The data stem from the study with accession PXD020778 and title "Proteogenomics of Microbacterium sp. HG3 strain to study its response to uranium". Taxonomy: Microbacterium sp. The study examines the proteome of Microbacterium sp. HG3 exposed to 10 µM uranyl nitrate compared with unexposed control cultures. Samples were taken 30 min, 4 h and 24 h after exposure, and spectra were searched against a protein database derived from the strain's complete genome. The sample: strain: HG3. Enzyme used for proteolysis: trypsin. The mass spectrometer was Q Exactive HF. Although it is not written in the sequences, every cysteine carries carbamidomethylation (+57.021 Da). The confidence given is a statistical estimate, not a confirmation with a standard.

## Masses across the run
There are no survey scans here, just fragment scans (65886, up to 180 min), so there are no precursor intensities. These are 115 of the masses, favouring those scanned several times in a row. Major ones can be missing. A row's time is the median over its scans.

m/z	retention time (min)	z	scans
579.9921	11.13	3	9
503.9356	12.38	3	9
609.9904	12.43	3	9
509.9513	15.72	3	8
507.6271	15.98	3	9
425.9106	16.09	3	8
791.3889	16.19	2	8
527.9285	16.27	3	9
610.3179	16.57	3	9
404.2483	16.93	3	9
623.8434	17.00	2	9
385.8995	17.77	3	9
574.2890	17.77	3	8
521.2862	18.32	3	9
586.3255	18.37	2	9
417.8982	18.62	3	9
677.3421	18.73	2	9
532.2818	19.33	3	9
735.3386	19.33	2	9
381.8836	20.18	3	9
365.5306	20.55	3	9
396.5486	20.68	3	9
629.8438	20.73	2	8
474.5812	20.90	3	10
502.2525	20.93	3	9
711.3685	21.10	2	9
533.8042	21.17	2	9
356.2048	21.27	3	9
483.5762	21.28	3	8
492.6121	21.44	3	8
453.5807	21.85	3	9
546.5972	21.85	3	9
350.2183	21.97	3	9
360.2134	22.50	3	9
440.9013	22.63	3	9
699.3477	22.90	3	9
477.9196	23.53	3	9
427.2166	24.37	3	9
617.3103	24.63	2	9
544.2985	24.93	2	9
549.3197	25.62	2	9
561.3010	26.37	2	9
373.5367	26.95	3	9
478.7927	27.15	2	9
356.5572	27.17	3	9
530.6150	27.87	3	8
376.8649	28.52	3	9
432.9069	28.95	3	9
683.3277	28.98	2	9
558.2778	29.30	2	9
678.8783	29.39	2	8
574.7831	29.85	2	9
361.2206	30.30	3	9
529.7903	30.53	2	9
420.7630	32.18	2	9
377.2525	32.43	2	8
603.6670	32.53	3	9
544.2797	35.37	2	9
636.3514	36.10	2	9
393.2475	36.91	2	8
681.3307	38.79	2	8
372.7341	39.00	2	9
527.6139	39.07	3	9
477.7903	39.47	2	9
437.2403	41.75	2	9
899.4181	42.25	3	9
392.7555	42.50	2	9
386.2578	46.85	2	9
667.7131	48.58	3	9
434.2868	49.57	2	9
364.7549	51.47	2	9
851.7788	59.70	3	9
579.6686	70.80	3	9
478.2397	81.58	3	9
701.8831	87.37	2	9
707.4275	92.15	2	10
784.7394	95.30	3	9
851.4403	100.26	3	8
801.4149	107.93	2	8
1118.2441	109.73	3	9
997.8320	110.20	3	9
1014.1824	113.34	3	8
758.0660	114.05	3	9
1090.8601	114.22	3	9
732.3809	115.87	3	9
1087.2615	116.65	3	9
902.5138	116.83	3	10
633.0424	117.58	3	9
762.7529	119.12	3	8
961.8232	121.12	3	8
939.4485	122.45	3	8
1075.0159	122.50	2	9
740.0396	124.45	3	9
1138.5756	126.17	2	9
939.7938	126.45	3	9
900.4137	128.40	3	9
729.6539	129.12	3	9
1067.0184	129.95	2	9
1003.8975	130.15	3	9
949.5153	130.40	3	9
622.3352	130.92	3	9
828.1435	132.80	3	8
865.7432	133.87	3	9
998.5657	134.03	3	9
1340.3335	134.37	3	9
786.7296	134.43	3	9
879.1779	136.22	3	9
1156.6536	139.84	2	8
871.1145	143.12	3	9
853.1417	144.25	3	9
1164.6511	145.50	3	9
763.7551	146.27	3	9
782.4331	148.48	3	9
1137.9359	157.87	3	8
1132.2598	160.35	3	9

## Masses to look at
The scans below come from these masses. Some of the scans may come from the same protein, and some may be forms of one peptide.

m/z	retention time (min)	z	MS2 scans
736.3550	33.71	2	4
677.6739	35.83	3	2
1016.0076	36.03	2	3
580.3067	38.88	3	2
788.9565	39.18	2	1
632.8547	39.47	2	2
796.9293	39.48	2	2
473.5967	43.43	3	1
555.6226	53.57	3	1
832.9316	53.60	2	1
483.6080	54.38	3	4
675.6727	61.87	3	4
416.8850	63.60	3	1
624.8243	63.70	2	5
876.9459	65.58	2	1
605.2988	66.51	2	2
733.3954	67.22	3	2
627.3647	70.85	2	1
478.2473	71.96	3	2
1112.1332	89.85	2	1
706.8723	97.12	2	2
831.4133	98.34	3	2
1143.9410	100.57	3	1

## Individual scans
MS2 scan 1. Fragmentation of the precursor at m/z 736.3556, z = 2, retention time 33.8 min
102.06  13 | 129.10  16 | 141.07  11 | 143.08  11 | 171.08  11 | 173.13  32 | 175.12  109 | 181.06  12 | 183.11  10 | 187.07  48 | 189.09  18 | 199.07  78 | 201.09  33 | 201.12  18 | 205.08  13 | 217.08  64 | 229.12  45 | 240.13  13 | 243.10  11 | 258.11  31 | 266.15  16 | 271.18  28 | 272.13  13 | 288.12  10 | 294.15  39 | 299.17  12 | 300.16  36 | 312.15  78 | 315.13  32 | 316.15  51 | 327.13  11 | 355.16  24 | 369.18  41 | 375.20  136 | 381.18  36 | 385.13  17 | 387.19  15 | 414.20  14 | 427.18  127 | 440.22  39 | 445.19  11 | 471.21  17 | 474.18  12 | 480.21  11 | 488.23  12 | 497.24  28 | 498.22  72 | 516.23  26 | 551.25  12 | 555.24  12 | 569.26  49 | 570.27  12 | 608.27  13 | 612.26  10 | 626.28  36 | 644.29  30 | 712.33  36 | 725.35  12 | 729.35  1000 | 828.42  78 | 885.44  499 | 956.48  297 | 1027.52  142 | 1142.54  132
Labelled peaks:
y1 175.12
y3 375.20
y7 729.35
y8 828.42
y9 885.44
y10 956.48
y11 1027.52
y12 1142.54
b2 217.08
b4 445.19
b5 516.23
b7 644.29
y7-NH3 712.33
b2-H2O 199.07
b3-H2O 312.15
b4-H2O 427.18
b5-H2O 498.22
b6-H2O 569.26
b7-H2O 626.28
b8-H2O 725.35
a1 102.06
a2 189.09
a5 488.23
internal AA 143.08
internal SL-CO 173.13
internal SL-H2O 183.11
internal DA 187.07
internal AE 201.09
internal SL 201.12
internal LD 229.12
internal PAA 240.13
internal DAA 258.11
internal AAGV 299.17
internal LDA 300.16
internal DAAG 315.13
internal SLD 316.15
internal PAAD 355.16
internal SLDA 387.19
internal PAADAE 555.24
Putative peptide: ESLDAAGVPAADAER [99%]

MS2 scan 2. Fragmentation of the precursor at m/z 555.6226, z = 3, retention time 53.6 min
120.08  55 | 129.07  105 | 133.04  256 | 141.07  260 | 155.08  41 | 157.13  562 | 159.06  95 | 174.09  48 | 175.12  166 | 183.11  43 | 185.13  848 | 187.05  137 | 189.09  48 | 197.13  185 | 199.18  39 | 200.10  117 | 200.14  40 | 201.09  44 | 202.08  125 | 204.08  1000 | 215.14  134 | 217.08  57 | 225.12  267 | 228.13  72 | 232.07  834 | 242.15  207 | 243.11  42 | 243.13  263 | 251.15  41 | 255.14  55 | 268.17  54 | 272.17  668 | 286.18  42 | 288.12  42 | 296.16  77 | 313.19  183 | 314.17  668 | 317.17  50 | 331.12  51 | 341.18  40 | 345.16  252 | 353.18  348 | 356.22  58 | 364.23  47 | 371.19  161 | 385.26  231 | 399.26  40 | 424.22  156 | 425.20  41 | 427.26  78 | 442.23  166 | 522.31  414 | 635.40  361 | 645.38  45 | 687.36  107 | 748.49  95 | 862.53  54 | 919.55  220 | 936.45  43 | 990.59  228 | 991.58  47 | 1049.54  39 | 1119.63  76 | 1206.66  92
Labelled peaks:
y1 175.12
y2 272.17
y3 385.26
y4 522.31
y5 635.40
y6 748.49
y7 862.53
y8 919.55
y9 990.59
y10 1119.63
y11 1206.66
b2 232.07
b3 345.16
y2-NH3 255.14
a1 133.04
a2 204.08
a3 317.17
internal AG 129.07
internal AI-CO 157.13
internal NS-CO 174.09
internal AI 185.13
internal SE-CO 189.09
internal IN-CO 200.14
internal EA 201.09
internal NS 202.08
internal SE 217.08
internal IN 228.13
internal AGN 243.11
internal LH 251.15
internal SEA 288.12
internal NSE 331.12
internal ILH 364.23
Putative peptide: CAINSEAGNILHIPR [99%]
Source protein: 3-hydroxybenzoate 4-monooxygenase (F6W70_14600, A0AAD3ZYF2, Microbacterium maritypicum)

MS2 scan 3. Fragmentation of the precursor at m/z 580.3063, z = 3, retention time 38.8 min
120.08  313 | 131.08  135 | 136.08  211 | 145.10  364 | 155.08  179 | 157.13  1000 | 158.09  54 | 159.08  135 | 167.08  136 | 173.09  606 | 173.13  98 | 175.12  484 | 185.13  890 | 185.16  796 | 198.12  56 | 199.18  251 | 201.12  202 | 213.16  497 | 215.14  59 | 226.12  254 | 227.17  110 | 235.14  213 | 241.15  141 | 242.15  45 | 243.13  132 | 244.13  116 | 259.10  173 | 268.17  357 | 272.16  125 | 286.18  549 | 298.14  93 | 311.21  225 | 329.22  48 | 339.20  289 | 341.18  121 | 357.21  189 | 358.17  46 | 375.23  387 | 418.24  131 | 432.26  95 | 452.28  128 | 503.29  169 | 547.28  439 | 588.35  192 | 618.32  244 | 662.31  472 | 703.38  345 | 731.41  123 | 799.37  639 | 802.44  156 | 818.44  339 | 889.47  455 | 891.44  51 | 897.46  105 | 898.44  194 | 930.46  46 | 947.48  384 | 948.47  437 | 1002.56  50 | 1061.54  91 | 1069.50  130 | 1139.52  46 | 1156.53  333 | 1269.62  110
Labelled peaks:
y1 175.12
y3 375.23
y5 547.28
y6 662.31
y7 799.37
y8 898.44
y10 1069.50
y11 1156.53
y12 1269.62
b2 185.13
b3 286.18
b4 357.21
y1-NH3 158.09
y11-NH3 1139.52
b3-H2O 268.17
b4-H2O 339.20
b5-H2O 452.28
a2 157.13
a4 329.22
internal AT-CO 145.10
internal AT-H2O 155.08
internal AT 173.09
internal LS-CO 173.13
internal LL-CO 199.18
internal LS 201.12
internal ATA-H2O 226.12
internal LL 227.17
internal ATA 244.13
internal SGN 259.10
internal SGNV 358.17
Putative peptide: LATALLSGNVHDGDTVR [99%]

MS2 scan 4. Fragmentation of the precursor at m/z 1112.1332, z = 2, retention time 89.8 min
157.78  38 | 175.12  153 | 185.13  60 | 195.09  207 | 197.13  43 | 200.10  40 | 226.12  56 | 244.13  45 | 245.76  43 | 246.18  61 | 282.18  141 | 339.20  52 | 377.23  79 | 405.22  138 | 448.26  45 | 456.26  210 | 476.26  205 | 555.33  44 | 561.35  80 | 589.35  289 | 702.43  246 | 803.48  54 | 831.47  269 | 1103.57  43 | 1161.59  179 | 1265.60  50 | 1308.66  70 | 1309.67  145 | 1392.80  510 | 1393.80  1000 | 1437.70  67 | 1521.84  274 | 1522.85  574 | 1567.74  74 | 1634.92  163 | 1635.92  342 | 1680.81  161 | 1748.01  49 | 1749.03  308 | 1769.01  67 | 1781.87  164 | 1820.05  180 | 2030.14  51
Labelled peaks:
y1 175.12
y4 456.26
y5 555.33
y13 1392.80
y14 1521.84
y15 1634.92
y16 1748.01
b2 195.09
b4 405.22
b5 476.26
b6 589.35
b7 702.43
b8 831.47
a4 377.23
a6 561.35
a8 803.48
internal PIA 282.18
internal GPIA 339.20
Putative peptide: HGPIALIEPGQPVFVLVPSPR [90%]
Source protein: Glutamine--fructose-6-phosphate transaminase (Isomerizing) (glmS, A0ACD4B807, Microbacterium maritypicum)

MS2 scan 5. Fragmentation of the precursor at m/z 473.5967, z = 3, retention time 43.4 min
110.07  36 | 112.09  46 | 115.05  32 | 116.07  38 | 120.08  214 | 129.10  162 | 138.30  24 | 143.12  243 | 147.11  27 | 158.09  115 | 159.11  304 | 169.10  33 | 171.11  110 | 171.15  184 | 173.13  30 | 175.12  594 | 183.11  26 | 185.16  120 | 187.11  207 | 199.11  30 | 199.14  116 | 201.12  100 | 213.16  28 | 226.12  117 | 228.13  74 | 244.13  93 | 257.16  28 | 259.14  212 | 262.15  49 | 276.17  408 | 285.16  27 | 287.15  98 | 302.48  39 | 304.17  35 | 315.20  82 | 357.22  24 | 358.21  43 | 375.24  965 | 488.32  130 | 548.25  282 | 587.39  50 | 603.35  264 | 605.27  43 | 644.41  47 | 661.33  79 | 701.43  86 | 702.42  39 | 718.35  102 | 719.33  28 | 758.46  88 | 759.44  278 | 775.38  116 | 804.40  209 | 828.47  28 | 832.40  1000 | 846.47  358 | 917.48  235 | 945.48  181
Labelled peaks:
y1 175.12
y2 276.17
y3 375.24
y5 587.39
y6 644.41
y7 701.43
y8 758.46
b4 548.25
b5 661.33
b6 718.35
b7 775.38
b8 832.40
b9 945.48
y1-NH3 158.09
y2-NH3 259.14
y3-H2O 357.22
y3-NH3 358.21
b2-NH3 287.15
a8 804.40
a9 917.48
internal GG 115.05
internal LG-CO 143.12
internal LG 171.11
internal VV-CO 171.15
internal VT-CO 173.13
internal VT-H2O 183.11
internal IV-CO 185.16
internal VV 199.14
internal VT 201.12
internal IV 213.16
internal LGG 228.13
internal LGGG 285.16
imm R-NH3 112.09
imm F 120.08
Putative peptide: FREDLGGGIVVTR [99%]
Source protein: Division/cell wall cluster transcriptional repressor MraZ (mraZ, A0ACD4B9V0, Microbacterium maritypicum)
Probably co-isolated: VSGVDILSR, charge 2, m/z 473.27; its peaks: b2 187.11, b3 244.13, y2 262.15, y4 488.32, y5 603.35, y7 759.44, y8 846.47

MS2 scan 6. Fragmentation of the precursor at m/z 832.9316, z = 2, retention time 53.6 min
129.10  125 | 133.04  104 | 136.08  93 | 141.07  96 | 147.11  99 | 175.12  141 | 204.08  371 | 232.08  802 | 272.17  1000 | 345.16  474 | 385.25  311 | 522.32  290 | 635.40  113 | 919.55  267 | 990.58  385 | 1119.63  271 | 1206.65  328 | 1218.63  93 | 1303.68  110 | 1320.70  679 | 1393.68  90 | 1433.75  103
The same neutral mass as scan 2, in a different charge state and at about the same time. The peaks in common include that scan's y2, y3, y4, y5, y8, y9, y10 and y11.
Labelled peaks:
y1 175.12
y2 272.17
y3 385.25
y4 522.32
y5 635.40
y8 919.55
y9 990.58
y10 1119.63
y11 1206.65
y12 1320.70
b2 232.08
b3 345.16
b13 1393.68
y12-NH3 1303.68
a1 133.04
a2 204.08
Putative peptide: CAINSEAGNILHIPR [99%]
Source protein: 3-hydroxybenzoate 4-monooxygenase (F6W70_14600, A0AAD3ZYF2, Microbacterium maritypicum)

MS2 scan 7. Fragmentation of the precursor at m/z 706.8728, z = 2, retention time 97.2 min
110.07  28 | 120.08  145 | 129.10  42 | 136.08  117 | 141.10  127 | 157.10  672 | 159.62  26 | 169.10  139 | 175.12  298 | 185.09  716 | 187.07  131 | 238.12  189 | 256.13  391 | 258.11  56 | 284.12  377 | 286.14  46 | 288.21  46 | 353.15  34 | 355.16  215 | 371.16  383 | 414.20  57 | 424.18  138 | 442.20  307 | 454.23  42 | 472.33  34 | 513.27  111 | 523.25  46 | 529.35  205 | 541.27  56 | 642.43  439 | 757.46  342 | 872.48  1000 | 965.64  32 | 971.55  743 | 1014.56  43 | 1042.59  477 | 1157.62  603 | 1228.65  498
Labelled peaks:
y1 175.12
y2 288.21
y4 472.33
y5 529.35
y6 642.43
y7 757.46
y8 872.48
y9 971.55
y10 1042.59
y11 1157.62
y12 1228.65
b2 185.09
b3 256.13
b4 371.16
b5 442.20
b6 541.27
b3-H2O 238.12
b4-H2O 353.15
b5-H2O 424.18
b6-H2O 523.25
a2 157.10
a5 414.20
a6 513.27
internal PA-CO 141.10
internal PA 169.10
internal AD 187.07
internal ADA 258.11
internal PAD 284.12
internal DAV 286.14
internal PADA 355.16
internal PADAV 454.23
Putative peptide: SPADAVDDLGALLR [99%]
Source protein: Arginase family protein (PWF71_10330, A0AAJ5SH97, Microbacterium maritypicum)

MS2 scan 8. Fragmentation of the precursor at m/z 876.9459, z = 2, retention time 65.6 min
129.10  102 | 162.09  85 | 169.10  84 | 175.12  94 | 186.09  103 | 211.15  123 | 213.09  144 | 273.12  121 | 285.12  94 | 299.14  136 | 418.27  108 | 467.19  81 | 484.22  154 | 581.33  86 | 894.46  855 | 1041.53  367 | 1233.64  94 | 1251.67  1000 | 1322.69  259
Labelled peaks:
y4 418.27
y5 581.33
y8 894.46
y9 1041.53
y11 1251.67
y12 1322.69
y1-H2O 129.10
y11-H2O 1233.64
b4-H2O 285.12
b6-H2O 484.22
internal AP 169.10
internal GQ 186.09
internal PL 211.15
internal SGQ 273.12
Putative peptide: GTSGQAPLFPSEYSLAK [90%]

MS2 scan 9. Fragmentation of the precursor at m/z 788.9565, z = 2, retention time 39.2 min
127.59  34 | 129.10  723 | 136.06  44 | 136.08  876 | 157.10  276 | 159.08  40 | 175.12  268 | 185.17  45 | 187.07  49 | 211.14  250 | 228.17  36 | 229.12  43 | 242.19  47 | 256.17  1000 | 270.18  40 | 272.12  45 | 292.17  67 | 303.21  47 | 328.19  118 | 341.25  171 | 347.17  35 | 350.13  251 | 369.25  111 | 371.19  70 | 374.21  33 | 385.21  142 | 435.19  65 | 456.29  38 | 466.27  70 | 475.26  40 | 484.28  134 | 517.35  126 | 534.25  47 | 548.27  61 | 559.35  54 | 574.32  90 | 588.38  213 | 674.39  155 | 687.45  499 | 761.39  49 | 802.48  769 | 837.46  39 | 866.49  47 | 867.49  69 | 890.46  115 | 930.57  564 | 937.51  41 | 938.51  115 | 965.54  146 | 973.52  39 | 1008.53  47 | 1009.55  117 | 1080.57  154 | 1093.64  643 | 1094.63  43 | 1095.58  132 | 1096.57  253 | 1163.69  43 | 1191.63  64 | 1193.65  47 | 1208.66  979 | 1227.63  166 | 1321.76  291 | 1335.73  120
Labelled peaks:
y2 303.21
y4 517.35
y5 588.38
y6 687.45
y7 802.48
y8 930.57
y9 1093.64
y10 1208.66
b2 157.10
b3 256.17
b4 369.25
b5 484.28
b8 890.46
y10-NH3 1191.63
b5-H2O 466.27
a2 129.10
a3 228.17
a4 341.25
internal ID 229.12
internal GVI 270.18
internal YK 292.17
internal VID 328.19
internal GVID 385.21
imm Y 136.08
Putative peptide: VGVIDYKDVATLRK [99%]
Source protein: 30S ribosomal protein S18 (rpsR, A0ACD4B6I2, Microbacterium maritypicum)
Probably co-isolated: DAYMSATYVVGKDR, charge 2, m/z 788.38; its peaks: y1 175.12, b2 187.07, b3 350.13, y4 475.26, y8 937.51, y10 1095.58

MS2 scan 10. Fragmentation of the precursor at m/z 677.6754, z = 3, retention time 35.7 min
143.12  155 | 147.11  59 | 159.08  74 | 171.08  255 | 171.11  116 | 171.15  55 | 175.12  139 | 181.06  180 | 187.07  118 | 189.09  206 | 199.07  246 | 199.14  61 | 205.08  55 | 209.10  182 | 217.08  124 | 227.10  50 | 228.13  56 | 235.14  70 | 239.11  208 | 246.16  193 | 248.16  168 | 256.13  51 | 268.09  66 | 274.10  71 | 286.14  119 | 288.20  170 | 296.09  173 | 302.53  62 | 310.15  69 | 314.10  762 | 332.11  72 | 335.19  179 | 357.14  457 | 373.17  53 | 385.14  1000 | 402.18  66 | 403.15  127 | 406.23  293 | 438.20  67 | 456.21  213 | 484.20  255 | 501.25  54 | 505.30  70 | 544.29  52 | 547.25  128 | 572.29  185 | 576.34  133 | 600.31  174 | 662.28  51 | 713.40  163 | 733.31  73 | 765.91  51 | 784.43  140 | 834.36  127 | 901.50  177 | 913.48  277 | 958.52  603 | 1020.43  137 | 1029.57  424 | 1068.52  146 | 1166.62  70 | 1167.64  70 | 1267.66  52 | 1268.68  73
Labelled peaks:
y1 147.11
y2 248.16
y3 335.19
y4 406.23
y5 505.30
y6 576.34
y9 901.50
y10 958.52
y11 1029.57
y12 1166.62
y13 1267.66
b2 217.08
b3 332.11
b4 403.15
b2-H2O 199.07
b3-H2O 314.10
b4-H2O 385.14
b5-H2O 484.20
a2 189.09
internal AV-CO 143.12
internal AS 159.08
internal AV 171.11
internal VV-CO 171.15
internal DA 187.07
internal VV 199.14
internal HA 209.10
internal PE 227.10
internal TH 239.11
internal SDA 274.10
internal DAV 286.14
internal THA 310.15
internal SDAV 373.17
internal YTH 402.18
internal VYTH 501.25
y12 iso1 1167.64
Putative peptide: ESDAVVYTHAGPEVAVASTK [99%]
Source protein: Glutamine--fructose-6-phosphate transaminase (Isomerizing) (glmS, A0ACD4B807, Microbacterium maritypicum)

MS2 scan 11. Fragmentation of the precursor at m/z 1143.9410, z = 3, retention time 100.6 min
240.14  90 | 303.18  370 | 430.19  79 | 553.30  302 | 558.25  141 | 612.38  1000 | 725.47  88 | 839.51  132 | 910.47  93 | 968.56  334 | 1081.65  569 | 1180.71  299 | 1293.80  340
Labelled peaks:
y3 303.18
y6 612.38
y7 725.47
y8 839.51
y9 968.56
y10 1081.65
y11 1180.71
y12 1293.80
b6 558.25
b10 910.47
internal AAP 240.14
internal PAALAE 553.30
Putative peptide: AEQSAAPAALAEPAPSSGSTQNVLVLENIPLVGAR via the M+1 peak [85%]

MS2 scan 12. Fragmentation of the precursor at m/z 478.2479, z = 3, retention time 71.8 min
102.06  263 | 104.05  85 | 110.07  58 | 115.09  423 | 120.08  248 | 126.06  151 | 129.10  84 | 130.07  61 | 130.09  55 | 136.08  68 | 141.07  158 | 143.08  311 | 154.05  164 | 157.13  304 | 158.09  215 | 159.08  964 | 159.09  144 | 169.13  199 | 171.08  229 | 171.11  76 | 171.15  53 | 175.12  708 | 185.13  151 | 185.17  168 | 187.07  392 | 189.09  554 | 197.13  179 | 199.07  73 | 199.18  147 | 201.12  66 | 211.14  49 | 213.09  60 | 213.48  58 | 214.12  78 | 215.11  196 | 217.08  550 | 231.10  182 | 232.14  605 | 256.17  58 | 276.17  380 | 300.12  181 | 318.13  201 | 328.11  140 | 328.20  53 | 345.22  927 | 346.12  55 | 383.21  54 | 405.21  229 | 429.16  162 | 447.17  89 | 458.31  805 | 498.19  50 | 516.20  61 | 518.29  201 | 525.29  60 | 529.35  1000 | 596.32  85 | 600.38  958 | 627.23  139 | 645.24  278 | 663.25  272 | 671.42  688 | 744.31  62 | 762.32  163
Labelled peaks:
y1 175.12
y2 232.14
y3 345.22
y4 458.31
y5 529.35
y6 600.38
y7 671.42
b2 217.08
b3 318.13
b6 663.25
b7 762.32
y1-NH3 158.09
y2-NH3 215.11
y3-NH3 328.20
b2-H2O 199.07
b3-H2O 300.12
b5-H2O 516.20
b6-H2O 645.24
b7-H2O 744.31
a2 189.09
internal AA-CO 115.09
internal AA 143.08
internal AL-CO 157.13
internal VA 171.11
internal AL 185.13
internal ET-H2O 213.09
internal AAA 214.12
internal ET 231.10
internal AAL 256.17
internal ETD-H2O 328.11
internal ETD 346.12
internal ETDT 447.17
imm E 102.06
Putative peptide: SETDTEVAAALLGR [85%]; else SETDTEVAAALIGR [10%]
I/L variants: identical fragment masses.
Source protein: Glutamine--fructose-6-phosphate transaminase (Isomerizing) (glmS, A0ACD4B807, Microbacterium maritypicum)

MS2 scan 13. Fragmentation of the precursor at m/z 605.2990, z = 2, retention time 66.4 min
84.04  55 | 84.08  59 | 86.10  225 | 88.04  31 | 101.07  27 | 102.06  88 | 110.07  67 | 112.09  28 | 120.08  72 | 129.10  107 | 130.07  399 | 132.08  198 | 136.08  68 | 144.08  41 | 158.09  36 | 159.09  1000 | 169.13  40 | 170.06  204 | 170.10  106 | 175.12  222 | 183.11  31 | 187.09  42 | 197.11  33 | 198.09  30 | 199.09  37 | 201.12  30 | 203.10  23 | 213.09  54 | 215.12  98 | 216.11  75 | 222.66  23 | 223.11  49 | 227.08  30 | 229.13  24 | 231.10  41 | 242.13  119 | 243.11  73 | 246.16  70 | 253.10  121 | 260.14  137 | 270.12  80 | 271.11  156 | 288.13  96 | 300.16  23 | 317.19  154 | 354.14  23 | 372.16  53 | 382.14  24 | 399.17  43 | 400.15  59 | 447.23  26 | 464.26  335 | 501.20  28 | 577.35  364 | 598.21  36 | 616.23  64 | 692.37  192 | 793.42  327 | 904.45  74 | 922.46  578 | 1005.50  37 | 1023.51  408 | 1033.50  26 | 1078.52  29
Labelled peaks:
y1 175.12
y2 246.16
y3 317.19
y4 464.26
y5 577.35
y6 692.37
y7 793.42
y8 922.46
y9 1023.51
b2 288.13
y1-NH3 158.09
y2-NH3 229.13
y3-NH3 300.16
y4-NH3 447.23
y8-H2O 904.45
y9-H2O 1005.50
b2-H2O 270.12
b3-H2O 399.17
a2 260.14
internal TE-CO 203.10
internal TE-H2O 213.09
internal TE 231.10
imm E-H2O 84.04
imm L/I 86.10
imm D 88.04
imm E 102.06
imm R-NH3 112.09
imm F 120.08
imm W 159.09
Putative peptide: WTETDIFAAR [99%]
Source protein: 3-hydroxybenzoate 4-monooxygenase (F6W70_14600, A0AAD3ZYF2, Microbacterium maritypicum)

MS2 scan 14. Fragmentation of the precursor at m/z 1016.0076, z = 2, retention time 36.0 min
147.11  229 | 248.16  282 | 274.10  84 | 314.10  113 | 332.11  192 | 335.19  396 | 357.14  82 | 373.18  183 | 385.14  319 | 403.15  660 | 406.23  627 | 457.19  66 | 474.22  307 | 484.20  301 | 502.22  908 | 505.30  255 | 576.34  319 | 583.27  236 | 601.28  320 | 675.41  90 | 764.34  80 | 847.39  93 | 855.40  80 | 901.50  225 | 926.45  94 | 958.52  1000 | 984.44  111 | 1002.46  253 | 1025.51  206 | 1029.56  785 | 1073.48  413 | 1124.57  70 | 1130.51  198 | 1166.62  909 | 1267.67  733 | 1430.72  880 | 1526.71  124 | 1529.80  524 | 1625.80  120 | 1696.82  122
Same neutral mass as scan 10, in a different charge state and at about the same time. Shared peaks include scan 10's y4, y5, y6, y9, y10, y11, y12 and y13.
Labelled peaks:
y1 147.11
y2 248.16
y3 335.19
y4 406.23
y5 505.30
y6 576.34
y7 675.41
y9 901.50
y10 958.52
y11 1029.56
y12 1166.62
y13 1267.67
y14 1430.72
y15 1529.80
b3 332.11
b4 403.15
b5 502.22
b6 601.28
b7 764.34
b9 1002.46
b10 1073.48
b11 1130.51
b15 1526.71
b17 1696.82
b3-H2O 314.10
b4-H2O 385.14
b5-H2O 484.20
b6-H2O 583.27
b8-H2O 847.39
b9-H2O 984.44
a5 474.22
internal SDA 274.10
Putative peptide: ESDAVVYTHAGPEVAVASTK [99%]
Source protein: Glutamine--fructose-6-phosphate transaminase (Isomerizing) (glmS, A0ACD4B807, Microbacterium maritypicum)

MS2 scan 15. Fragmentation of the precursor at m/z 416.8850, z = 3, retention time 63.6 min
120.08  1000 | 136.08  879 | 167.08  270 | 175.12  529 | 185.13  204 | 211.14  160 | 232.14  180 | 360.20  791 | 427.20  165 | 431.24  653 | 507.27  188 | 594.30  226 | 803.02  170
Labelled peaks:
y1 175.12
y2 232.14
y4 360.20
y5 431.24
y6 594.30
b4-H2O 427.20
internal AL 185.13
internal LP 211.14
imm Y 136.08
Putative peptide: EMALLPYAGAGR [90%]
Source protein: 30S ribosomal protein S18 (rpsR, A0ACD4B6I2, Microbacterium maritypicum)

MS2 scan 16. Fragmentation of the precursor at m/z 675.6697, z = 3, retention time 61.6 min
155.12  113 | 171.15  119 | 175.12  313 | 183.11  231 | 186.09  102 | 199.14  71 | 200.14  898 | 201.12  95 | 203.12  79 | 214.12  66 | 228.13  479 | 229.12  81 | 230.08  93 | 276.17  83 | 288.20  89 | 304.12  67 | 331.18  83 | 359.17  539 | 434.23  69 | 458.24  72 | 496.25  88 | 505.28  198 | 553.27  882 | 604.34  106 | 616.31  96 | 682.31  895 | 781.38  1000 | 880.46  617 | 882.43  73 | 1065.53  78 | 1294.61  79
Labelled peaks:
y1 175.12
y2 276.17
y4 496.25
y5 553.27
y6 682.31
y7 781.38
y8 880.46
y10 1065.53
y12 1294.61
b2 228.13
a2 200.14
internal VV-CO 171.15
internal GQ 186.09
internal VV 199.14
internal VE-CO 201.12
internal VN 214.12
internal VE 229.12
internal ND 230.08
Putative peptide: NLM[Oxidation]VSAVNDGQVVEGGYTR [90%]

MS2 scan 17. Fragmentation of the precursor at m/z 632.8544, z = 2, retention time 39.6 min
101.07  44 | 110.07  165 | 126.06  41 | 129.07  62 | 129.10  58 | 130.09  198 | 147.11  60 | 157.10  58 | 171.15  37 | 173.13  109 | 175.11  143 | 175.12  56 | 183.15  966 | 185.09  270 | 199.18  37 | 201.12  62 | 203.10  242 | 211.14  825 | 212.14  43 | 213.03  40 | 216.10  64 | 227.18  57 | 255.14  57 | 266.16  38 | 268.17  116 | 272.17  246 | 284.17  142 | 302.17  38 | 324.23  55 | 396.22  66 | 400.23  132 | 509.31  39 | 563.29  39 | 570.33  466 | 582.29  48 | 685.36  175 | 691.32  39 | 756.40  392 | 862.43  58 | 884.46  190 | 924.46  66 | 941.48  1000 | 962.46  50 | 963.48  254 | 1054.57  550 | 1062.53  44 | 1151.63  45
Labelled peaks:
y1 175.12
y2 272.17
y3 400.23
y5 570.33
y6 685.36
y7 756.40
y8 884.46
y9 941.48
y10 1054.57
y11 1151.63
b2 211.14
b3 324.23
b5 509.31
y2-NH3 255.14
y9-NH3 924.46
a2 183.15
internal PLG 268.17
internal PLGQ 396.22
internal PLGQAD 582.29
imm Q 101.07
Putative peptide: LPLGQADGIQPR [99%]
Source protein: 3-hydroxybenzoate 4-monooxygenase (F6W70_14600, A0AAD3ZYF2, Microbacterium maritypicum)

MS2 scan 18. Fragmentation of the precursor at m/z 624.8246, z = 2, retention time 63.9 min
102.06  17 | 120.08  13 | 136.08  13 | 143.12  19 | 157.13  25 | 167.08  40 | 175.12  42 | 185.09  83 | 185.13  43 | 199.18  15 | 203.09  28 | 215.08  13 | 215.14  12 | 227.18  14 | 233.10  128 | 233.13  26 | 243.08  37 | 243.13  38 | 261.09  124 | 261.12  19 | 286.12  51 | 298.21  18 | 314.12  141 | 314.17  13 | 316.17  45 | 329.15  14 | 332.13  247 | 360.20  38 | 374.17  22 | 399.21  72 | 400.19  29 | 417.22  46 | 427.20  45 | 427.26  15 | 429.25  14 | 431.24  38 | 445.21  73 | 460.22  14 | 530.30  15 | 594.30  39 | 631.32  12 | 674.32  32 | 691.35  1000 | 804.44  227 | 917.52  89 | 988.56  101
Same neutral mass as scan 15, at another charge and at about the same time. Recurring here: that scan's y1, y4, y5 and y6.
Labelled peaks:
y1 175.12
y4 360.20
y5 431.24
y6 594.30
y7 691.35
y8 804.44
y9 917.52
y10 988.56
b2 261.09
b3 332.13
b4 445.21
y7-NH3 674.32
b2-H2O 243.08
b3-H2O 314.12
b4-H2O 427.20
a1 102.06
a2 233.10
a4 417.22
internal AL-CO 157.13
internal AL 185.13
internal LL-CO 199.18
internal MA 203.09
internal LL 227.18
internal PY-CO 233.13
internal PY 261.12
internal ALL 298.21
internal MAL 316.17
internal MALL 429.25
internal PYAGA 460.22
imm Y 136.08
Putative peptide: EMALLPYAGAGR [99%]
Source protein: 30S ribosomal protein S18 (rpsR, A0ACD4B6I2, Microbacterium maritypicum)

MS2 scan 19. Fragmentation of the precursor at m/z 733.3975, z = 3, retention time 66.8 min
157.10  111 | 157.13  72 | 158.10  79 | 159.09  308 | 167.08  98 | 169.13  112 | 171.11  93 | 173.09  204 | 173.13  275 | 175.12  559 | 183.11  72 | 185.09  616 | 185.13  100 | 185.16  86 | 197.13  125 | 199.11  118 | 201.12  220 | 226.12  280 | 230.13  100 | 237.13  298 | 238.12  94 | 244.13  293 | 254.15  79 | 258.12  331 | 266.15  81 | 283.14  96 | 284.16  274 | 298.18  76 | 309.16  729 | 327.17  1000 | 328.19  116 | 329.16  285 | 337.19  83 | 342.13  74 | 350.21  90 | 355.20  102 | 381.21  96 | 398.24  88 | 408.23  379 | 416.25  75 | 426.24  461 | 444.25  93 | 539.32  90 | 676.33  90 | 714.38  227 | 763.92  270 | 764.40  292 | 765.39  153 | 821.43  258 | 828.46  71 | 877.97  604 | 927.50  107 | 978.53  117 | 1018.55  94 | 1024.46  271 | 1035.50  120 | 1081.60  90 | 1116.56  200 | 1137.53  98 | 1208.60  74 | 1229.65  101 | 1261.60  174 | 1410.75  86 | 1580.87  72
Labelled peaks:
y1 175.12
y14(2+) 714.38
y15(2+) 763.92
y16(2+) 821.43
y17(2+) 877.97
y18(2+) 927.50
b3 244.13
b5 444.25
y8-NH3 828.46
y14-NH3 1410.75
b3-H2O 226.12
b4-H2O 327.17
b5-H2O 426.24
b6-H2O 539.32
a5 416.25
internal VLD 328.19
Putative peptide: AATTVLDVPVEAGESLGTGVRR [90%]
Source protein: Arginase family protein (PWF71_10330, A0AAJ5SH97, Microbacterium maritypicum)

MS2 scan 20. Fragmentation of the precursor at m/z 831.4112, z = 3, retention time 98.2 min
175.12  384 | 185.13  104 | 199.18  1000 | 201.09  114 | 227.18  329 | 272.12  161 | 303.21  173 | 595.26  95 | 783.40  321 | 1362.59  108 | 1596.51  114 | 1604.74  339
Labelled peaks:
y1 175.12
y2 303.21
y7 783.40
y13 1604.74
b2 227.18
a2 199.18
internal IA 185.13
internal AE 201.09
internal AEA 272.12
Putative peptide: IIAEAYNIGWMNFWGPNPDKR [90%]
Source protein: 3-hydroxybenzoate 4-monooxygenase (F6W70_14600, A0AAD3ZYF2, Microbacterium maritypicum)

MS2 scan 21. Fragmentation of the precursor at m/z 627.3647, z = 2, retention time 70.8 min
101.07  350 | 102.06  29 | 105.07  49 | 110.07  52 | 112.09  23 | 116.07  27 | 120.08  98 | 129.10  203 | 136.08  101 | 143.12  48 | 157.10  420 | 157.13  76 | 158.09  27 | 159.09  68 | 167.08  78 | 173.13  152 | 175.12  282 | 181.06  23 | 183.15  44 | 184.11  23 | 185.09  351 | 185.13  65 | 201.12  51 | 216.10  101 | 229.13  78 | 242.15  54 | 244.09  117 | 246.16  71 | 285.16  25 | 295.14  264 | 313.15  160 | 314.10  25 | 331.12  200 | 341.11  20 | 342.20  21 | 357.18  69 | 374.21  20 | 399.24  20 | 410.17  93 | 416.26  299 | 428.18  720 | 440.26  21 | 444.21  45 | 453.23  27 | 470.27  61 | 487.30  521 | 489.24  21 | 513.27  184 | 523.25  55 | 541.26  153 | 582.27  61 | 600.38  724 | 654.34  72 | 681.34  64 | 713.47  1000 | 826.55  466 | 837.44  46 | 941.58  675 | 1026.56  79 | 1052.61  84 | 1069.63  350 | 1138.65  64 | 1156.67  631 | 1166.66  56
Labelled peaks:
y1 175.12
y2 246.16
y4 416.26
y5 487.30
y6 600.38
y7 713.47
y8 826.55
y9 941.58
y10 1069.63
y11 1156.67
b2 185.09
b3 313.15
b4 428.18
b5 541.26
b6 654.34
y1-NH3 158.09
y2-NH3 229.13
y4-NH3 399.24
y5-NH3 470.27
y10-NH3 1052.61
y11-H2O 1138.65
b2-H2O 167.08
b3-H2O 295.14
b4-H2O 410.17
b5-H2O 523.25
a2 157.10
a3 285.16
a5 513.27
internal LA-CO 157.13
internal LA 185.13
internal SQ 216.10
internal LAG 242.15
internal QD 244.09
internal SQD 331.12
internal DIL 342.20
internal QDI 357.18
internal SQDI 444.21
imm Q 101.07
imm R-NH3 112.09
Putative peptide: PSQDILLAGLAR [99%]
Source protein: Glutamine--fructose-6-phosphate transaminase (Isomerizing) (glmS, A0ACD4B807, Microbacterium maritypicum)

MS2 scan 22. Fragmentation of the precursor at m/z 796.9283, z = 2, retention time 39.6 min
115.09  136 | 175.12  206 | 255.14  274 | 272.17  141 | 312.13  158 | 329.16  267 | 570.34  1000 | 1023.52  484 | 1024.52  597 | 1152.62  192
Against scan 17, this peptide measures about 328.15 Da heavier. Shared peaks include that scan's y1, y2 and y5.
Labelled peaks:
y1 175.12
y2 272.17
y5 570.34
b3 329.16
b10 1023.52
y2-NH3 255.14
b3-NH3 312.13
b10 iso1 1024.52
Putative peptide: DGRLPLGQADGIQPR [90%]
Source protein: 3-hydroxybenzoate 4-monooxygenase (F6W70_14600, A0AAD3ZYF2, Microbacterium maritypicum)

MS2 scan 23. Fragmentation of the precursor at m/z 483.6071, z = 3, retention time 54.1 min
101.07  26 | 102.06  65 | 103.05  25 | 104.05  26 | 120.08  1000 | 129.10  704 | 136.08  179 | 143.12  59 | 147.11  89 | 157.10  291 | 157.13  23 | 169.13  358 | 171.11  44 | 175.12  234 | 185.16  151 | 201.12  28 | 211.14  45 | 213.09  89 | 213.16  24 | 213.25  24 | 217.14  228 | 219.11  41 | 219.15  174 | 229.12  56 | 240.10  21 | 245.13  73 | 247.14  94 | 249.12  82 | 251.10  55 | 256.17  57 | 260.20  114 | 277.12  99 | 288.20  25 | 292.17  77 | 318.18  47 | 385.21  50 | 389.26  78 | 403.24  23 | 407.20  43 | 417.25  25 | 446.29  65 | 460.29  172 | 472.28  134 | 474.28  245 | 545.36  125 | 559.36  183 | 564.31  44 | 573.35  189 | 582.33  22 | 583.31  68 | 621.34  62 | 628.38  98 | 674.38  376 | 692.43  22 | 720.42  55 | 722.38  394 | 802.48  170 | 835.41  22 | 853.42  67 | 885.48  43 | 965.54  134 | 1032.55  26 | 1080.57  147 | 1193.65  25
Against scan 9, the neutral mass is about 128.10 Da lighter. Shared peaks include that scan's b2 and b3. Moved by the same mass: that scan's y2 to 175.12 (y1 here), y4 to 389.26 (y3 here), y5 to 460.29 (y4 here), y6 to 559.36 (y5 here), y7 to 674.38 (y6 here).
Labelled peaks:
y1 175.12
y2 288.20
y3 389.26
y4 460.29
y5 559.36
y6 674.38
y7 802.48
y8 965.54
y9 1080.57
y10 1193.65
b2 157.10
b3 256.17
a2 129.10
internal GVID 385.21
internal DYK 407.20
imm Y 136.08
Putative peptide: VGVIDYKDVATLR [99%]
Source protein: 30S ribosomal protein S18 (rpsR, A0ACD4B6I2, Microbacterium maritypicum)

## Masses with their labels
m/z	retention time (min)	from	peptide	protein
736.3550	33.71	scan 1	ESLDAAGVPAADAER	-
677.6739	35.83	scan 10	ESDAVVYTHAGPEVAVASTK	glmS
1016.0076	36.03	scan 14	ESDAVVYTHAGPEVAVASTK	glmS
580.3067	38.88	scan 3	LATALLSGNVHDGDTVR	-
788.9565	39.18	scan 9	VGVIDYKDVATLRK	rpsR
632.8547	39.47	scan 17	LPLGQADGIQPR	3-hydroxybenzoate 4-monooxygenase (A0AAD3ZYF2)
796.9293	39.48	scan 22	DGRLPLGQADGIQPR	3-hydroxybenzoate 4-monooxygenase (A0AAD3ZYF2)
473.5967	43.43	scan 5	FREDLGGGIVVTR	mraZ
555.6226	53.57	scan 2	CAINSEAGNILHIPR	3-hydroxybenzoate 4-monooxygenase (A0AAD3ZYF2)
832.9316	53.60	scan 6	CAINSEAGNILHIPR	3-hydroxybenzoate 4-monooxygenase (A0AAD3ZYF2)
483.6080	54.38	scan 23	VGVIDYKDVATLR	rpsR
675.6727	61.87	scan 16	NLM[Oxidation]VSAVNDGQVVEGGYTR	-
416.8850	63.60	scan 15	EMALLPYAGAGR	rpsR
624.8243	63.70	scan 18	EMALLPYAGAGR	rpsR
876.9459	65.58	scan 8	GTSGQAPLFPSEYSLAK	-
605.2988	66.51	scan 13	WTETDIFAAR	3-hydroxybenzoate 4-monooxygenase (A0AAD3ZYF2)
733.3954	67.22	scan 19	AATTVLDVPVEAGESLGTGVRR	Arginase family protein (A0AAJ5SH97)
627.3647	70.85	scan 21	PSQDILLAGLAR	glmS
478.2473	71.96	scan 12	SETDTEVAAALLGR	glmS
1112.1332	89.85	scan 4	HGPIALIEPGQPVFVLVPSPR	glmS
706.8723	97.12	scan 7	SPADAVDDLGALLR	Arginase family protein (A0AAJ5SH97)
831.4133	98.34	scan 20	IIAEAYNIGWMNFWGPNPDKR	3-hydroxybenzoate 4-monooxygenase (A0AAD3ZYF2)
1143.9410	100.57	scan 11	AEQSAAPAALAEPAPSSGSTQNVLVLENIPLVGAR via the M+1 peak	-

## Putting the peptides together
- Scans 2, 6, 13, 17, 20 and 22: 5 peptides of 3-hydroxybenzoate 4-monooxygenase (F6W70_14600, A0AAD3ZYF2, Microbacterium maritypicum). These scans cover residues 66-80, 94-114, 247-261 and 573-582 of its 623 residues.
- Scans 4, 10, 12, 14 and 21: 4 peptides of Glutamine--fructose-6-phosphate transaminase (Isomerizing) (glmS, A0ACD4B807, Microbacterium maritypicum). These scans cover residues 12-23, 124-137, 387-406 and 507-527 of its 615 residues.
- Scans 7 and 19: 2 peptides of Arginase family protein (PWF71_10330, A0AAJ5SH97, Microbacterium maritypicum). These scans cover residues 35-56 and 248-261 of its 267 residues.
- Scans 9, 15, 18 and 23: 3 peptides of 30S ribosomal protein S18 (rpsR, A0ACD4B6I2, Microbacterium maritypicum). These scans cover residues 27-40 and 73-84 of its 84 residues.